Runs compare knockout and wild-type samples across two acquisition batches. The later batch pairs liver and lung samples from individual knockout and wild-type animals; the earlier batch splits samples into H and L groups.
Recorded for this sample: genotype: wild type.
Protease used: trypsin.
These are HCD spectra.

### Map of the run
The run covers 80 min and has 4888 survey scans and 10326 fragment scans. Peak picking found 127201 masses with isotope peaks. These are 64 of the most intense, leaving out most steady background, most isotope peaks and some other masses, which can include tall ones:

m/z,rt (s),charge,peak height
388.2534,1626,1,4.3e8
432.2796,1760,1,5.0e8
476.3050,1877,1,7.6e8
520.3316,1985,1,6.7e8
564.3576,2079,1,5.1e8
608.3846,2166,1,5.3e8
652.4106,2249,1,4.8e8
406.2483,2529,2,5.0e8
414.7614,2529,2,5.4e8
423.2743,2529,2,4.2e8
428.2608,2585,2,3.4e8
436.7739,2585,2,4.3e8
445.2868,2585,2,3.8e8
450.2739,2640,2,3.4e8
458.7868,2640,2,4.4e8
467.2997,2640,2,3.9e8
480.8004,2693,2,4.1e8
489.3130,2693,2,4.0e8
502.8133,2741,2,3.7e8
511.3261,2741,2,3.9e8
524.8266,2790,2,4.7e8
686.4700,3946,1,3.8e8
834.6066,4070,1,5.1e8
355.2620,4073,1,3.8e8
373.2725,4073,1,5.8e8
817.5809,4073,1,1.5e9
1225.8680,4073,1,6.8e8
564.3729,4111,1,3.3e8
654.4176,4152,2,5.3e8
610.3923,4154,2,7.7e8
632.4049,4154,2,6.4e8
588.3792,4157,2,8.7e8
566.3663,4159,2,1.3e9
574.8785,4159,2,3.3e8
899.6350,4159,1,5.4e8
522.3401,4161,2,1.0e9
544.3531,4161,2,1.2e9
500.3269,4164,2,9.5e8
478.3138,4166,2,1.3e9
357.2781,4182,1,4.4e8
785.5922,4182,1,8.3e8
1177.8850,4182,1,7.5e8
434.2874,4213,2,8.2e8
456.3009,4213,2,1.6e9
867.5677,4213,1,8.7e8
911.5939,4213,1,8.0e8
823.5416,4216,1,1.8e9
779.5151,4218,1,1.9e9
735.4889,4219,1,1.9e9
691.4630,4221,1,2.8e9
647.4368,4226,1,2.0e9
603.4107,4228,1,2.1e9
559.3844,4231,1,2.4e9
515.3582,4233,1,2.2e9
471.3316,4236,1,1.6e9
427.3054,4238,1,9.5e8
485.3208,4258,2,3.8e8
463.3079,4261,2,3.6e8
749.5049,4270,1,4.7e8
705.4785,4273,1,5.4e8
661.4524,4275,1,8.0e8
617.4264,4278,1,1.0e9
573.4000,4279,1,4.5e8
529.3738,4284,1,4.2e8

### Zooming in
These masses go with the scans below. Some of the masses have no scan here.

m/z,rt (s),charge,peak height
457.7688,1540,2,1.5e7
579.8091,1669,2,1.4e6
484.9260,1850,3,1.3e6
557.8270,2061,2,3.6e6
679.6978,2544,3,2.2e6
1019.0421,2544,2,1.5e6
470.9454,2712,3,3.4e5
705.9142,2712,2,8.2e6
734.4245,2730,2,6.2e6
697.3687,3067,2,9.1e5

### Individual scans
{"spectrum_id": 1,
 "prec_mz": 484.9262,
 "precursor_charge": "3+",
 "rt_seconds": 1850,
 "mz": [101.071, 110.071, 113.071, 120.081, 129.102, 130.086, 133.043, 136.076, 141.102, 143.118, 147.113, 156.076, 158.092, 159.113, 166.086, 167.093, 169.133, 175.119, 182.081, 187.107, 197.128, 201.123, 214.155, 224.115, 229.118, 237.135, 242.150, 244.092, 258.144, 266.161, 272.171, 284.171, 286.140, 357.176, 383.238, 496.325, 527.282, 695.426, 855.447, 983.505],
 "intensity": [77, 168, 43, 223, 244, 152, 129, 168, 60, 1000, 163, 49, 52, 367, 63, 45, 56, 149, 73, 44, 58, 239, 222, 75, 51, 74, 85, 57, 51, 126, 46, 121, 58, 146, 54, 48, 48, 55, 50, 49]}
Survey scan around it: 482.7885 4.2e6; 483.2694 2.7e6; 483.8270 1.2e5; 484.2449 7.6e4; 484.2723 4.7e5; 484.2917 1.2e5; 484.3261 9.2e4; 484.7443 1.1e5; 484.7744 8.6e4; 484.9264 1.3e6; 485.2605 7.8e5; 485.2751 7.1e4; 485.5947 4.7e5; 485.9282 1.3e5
First choice: [Carbamidomethyl]-LADIGAC[Carbamidomethyl]AQIVHK (likely, 75%)
Explained peaks: immonium Q 101.071; immonium H 110.071; y1-H2O 129.102; y1-NH3 130.086; immonium C(cam) 133.043; a1 143.118; y1 147.113; internal DI-CO 201.123; a2 214.155; internal DI 229.118; internal VH 237.135; b2 242.150; y2-H2O 266.161; y2 284.171; internal DIG 286.140; b3 357.176; y3 383.238; y4 496.325; b5 527.282; y6 695.426; y7 855.447; y9 983.505

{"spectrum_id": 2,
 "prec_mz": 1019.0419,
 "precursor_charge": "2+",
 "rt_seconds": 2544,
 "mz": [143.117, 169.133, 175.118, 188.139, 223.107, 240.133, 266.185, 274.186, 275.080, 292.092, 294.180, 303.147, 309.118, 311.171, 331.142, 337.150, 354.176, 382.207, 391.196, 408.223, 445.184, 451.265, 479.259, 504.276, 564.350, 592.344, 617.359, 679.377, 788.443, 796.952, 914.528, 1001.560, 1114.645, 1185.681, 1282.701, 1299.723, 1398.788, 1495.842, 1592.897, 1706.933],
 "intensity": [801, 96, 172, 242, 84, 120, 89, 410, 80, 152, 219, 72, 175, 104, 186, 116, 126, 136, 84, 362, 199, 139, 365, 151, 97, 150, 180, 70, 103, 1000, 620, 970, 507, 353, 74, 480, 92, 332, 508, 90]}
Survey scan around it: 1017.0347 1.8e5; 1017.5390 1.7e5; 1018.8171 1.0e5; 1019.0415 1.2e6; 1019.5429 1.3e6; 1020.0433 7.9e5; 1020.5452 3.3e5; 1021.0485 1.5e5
First choice: [Carbamidomethyl]-LC[Carbamidomethyl]NPPVNAISPTVITEVR (probable, 85%)
Explained peaks: a1 143.117; y1 175.118; y2 274.186; internal C[Carbamidomethyl]N 275.080; internal PPV 294.180; a2 303.147; internal PVN 311.171; b2 331.142; internal PVNA 382.207; internal NPPV 408.223; b3 445.184; internal PPVNA 479.259; y4 504.276; internal PPVNAI 592.344; y5 617.359; y15-NH3++ 788.443; y15++ 796.952; y8 914.528; y9 1001.560; y10 1114.645; y11 1185.681; y12-NH3 1282.701; y12 1299.723; y13 1398.788; y14 1495.842; y15 1592.897; y16 1706.933

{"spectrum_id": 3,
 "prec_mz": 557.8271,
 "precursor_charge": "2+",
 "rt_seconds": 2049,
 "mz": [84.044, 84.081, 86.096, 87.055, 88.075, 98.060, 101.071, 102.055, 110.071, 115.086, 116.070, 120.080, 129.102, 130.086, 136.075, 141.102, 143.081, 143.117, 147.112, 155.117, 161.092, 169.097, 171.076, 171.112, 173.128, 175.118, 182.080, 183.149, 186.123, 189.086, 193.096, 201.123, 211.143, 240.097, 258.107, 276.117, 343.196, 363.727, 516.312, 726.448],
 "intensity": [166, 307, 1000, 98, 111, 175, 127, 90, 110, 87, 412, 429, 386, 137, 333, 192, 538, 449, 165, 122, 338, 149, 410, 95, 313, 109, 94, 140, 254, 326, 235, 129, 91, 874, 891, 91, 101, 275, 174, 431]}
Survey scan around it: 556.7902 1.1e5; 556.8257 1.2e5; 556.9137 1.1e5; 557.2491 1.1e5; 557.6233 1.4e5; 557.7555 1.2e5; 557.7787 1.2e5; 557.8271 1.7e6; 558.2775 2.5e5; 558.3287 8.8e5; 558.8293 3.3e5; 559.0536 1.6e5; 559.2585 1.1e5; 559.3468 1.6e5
First choice: STSLPLAQGIK (confident, 99%)
Explained peaks: immonium Q-NH3 84.044; immonium K-NH3 84.081; immonium L/I 86.096; immonium Q 101.071; y1-H2O 129.102; y1-NH3 130.086; y1 147.112; a2 161.092; b2-H2O 171.076; b2 189.086; b3-H2O 258.107; b3 276.117; y7++ 363.727; y5 516.312; y7 726.448

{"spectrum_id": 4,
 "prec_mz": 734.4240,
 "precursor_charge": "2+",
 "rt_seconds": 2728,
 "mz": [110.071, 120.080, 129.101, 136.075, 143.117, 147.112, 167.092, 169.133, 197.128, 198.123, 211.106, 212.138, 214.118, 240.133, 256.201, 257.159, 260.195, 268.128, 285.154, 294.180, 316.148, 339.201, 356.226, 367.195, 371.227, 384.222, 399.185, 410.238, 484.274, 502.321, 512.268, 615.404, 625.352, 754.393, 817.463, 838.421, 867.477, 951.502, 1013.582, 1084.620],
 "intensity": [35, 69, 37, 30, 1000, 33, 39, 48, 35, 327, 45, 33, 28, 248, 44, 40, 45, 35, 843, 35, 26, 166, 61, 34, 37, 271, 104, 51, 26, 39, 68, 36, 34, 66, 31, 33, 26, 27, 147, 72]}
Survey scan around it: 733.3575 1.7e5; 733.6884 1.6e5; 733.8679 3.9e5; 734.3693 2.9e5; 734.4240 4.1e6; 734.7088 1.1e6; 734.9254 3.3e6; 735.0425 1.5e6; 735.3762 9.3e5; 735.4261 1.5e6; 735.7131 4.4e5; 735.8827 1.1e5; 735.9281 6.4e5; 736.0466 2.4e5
First choice: [Carbamidomethyl]-LNVAPVSDIIEIK (likely, 70%)
Explained peaks: y1-H2O 129.101; a1 143.117; y1 147.112; internal PV-CO 169.133; internal PV 197.128; internal NV 214.118; a2 257.159; y2 260.195; b2-NH3 268.128; b2 285.154; internal SDI 316.148; a3 356.226; b3-NH3 367.195; y3-H2O 371.227; b3 384.222; internal PVSD 399.185; y4 502.321; internal PVSDI 512.268; y5 615.404; internal PVSDII 625.352; y7 817.463; y9 1013.582; y10 1084.620

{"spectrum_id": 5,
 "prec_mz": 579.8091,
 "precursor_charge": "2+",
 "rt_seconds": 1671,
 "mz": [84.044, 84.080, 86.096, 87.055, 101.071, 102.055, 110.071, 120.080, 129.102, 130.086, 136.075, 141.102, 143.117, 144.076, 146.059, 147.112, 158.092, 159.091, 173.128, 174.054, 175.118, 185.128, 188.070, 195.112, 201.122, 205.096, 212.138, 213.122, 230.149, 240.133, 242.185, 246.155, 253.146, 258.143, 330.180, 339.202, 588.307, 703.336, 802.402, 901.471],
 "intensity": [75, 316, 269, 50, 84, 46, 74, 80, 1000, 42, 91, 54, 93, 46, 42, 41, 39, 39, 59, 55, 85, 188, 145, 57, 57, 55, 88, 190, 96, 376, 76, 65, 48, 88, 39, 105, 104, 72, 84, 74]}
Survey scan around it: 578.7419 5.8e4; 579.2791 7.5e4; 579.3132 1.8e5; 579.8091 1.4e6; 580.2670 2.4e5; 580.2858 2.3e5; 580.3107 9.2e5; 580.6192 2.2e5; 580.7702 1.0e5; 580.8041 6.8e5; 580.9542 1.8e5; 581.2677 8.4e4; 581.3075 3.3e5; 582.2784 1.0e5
First choice: [Carbamidomethyl]-VTVVDVNEAR (likely, 70%)
Explained peaks: immonium E-H2O 84.044; immonium N 87.055; immonium E 102.055; a1 129.102; y1-NH3 158.092; internal TV-CO 173.128; y1 175.118; internal TV 201.122; a2 230.149; b2-H2O 240.133; y2 246.155; b2 258.143; b3-H2O 339.202; y5 588.307; y6 703.336; y7 802.402; y8 901.471

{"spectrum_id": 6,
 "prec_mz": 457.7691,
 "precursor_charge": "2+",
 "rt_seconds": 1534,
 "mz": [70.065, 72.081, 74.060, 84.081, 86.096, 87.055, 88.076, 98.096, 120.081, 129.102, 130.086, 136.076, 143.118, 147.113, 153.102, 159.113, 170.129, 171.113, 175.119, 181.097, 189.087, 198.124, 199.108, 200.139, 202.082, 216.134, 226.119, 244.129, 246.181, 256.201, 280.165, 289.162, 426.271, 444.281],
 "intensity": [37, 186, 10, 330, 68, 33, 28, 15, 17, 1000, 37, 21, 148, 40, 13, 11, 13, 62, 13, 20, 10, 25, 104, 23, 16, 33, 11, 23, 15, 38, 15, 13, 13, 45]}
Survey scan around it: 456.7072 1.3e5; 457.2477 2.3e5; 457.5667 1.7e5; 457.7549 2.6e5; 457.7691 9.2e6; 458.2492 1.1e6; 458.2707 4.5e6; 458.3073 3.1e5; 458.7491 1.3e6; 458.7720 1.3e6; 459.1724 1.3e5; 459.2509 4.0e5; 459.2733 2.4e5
First choice: [Carbamidomethyl]-VSNLPTVK (likely, 65%)
Explained peaks: immonium P 70.065; immonium V 72.081; immonium T 74.060; immonium K-NH3 84.081; immonium L/I 86.096; immonium N 87.055; a1 129.102; y1-NH3 130.086; y1 147.113; internal PT-CO 171.113; internal PT-H2O 181.097; internal PT 199.108; internal SN 202.082; a2 216.134; b2-H2O 226.119; b2 244.129; y2 246.181; y4-H2O 426.271; y4 444.281

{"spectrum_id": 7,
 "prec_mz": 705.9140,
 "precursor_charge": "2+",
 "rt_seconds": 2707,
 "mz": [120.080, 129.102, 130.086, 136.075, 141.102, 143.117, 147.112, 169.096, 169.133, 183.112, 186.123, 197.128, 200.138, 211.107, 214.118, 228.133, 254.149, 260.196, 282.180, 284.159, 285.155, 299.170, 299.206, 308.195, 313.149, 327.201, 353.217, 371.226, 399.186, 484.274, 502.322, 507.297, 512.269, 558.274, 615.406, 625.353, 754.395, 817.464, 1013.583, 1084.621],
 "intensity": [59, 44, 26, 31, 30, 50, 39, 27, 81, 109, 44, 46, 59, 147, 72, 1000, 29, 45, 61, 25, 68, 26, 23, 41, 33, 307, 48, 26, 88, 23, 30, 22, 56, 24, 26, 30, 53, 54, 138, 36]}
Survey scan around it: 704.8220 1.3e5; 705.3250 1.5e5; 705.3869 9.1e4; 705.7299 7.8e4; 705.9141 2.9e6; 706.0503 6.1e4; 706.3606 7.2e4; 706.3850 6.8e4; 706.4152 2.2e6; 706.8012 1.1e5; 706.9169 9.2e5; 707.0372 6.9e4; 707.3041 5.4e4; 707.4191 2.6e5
First choice: LNVAPVSDIIEIK (confident, 99%)
Explained peaks: y1-H2O 129.102; y1-NH3 130.086; internal AP-CO 141.102; y1 147.112; internal AP 169.096; internal PV-CO 169.133; internal NV-CO 186.123; internal PV 197.128; a2 200.138; b2-NH3 211.107; internal NV 214.118; b2 228.133; y2 260.196; internal PVS 284.159; internal NVA 285.155; a3 299.206; b3 327.201; y3-H2O 371.226; internal PVSD 399.186; y4 502.322; y9++ 507.297; internal PVSDI 512.269; y5 615.406; internal PVSDII 625.353; y7 817.464; y9 1013.583; y10 1084.621

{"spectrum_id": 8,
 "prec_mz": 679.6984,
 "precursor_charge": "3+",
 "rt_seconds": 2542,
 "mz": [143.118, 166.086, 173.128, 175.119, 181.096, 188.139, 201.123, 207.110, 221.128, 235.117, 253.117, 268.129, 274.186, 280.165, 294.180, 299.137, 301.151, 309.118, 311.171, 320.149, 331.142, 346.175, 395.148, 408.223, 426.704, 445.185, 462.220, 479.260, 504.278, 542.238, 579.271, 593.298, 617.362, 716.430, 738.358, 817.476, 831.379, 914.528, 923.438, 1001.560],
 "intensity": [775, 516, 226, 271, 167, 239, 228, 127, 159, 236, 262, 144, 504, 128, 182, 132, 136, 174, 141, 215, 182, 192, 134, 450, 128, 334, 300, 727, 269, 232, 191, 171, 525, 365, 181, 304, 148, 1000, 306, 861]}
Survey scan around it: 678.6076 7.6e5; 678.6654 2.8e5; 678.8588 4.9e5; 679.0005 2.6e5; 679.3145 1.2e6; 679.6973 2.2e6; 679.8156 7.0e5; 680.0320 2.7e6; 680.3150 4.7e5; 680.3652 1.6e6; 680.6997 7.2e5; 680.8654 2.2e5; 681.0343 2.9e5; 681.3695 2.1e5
The same neutral mass as scan 2, in a different charge state and at about the same time. Recurring here: that scan's b2, b3, y1, y2, y4, y5, y8 and y9.
First choice: [Carbamidomethyl]-LC[Carbamidomethyl]NPPVNAISPTVITEVR (probable, 90%)
Explained peaks: a1 143.118; internal IS-CO 173.128; y1 175.119; internal IS 201.123; y2 274.186; internal PPV 294.180; internal PVN 311.171; b2 331.142; internal NPPV 408.223; b3 445.185; internal PPVNA 479.260; y4 504.278; b4 542.238; y5 617.362; y6 716.430; b6 738.358; y7 817.476; y8 914.528; b8 923.438; y9 1001.560

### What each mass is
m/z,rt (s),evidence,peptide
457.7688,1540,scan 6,[Carbamidomethyl]-VSNLPTVK (uncertain)
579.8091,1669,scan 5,[Carbamidomethyl]-VTVVDVNEAR (uncertain)
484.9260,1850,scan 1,[Carbamidomethyl]-LADIGAC[Carbamidomethyl]AQIVHK (uncertain)
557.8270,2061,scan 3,STSLPLAQGIK
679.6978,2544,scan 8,[Carbamidomethyl]-LC[Carbamidomethyl]NPPVNAISPTVITEVR
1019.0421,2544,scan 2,[Carbamidomethyl]-LC[Carbamidomethyl]NPPVNAISPTVITEVR
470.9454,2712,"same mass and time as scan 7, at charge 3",LNVAPVSDIIEIK
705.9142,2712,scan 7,LNVAPVSDIIEIK
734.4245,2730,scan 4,[Carbamidomethyl]-LNVAPVSDIIEIK (uncertain)
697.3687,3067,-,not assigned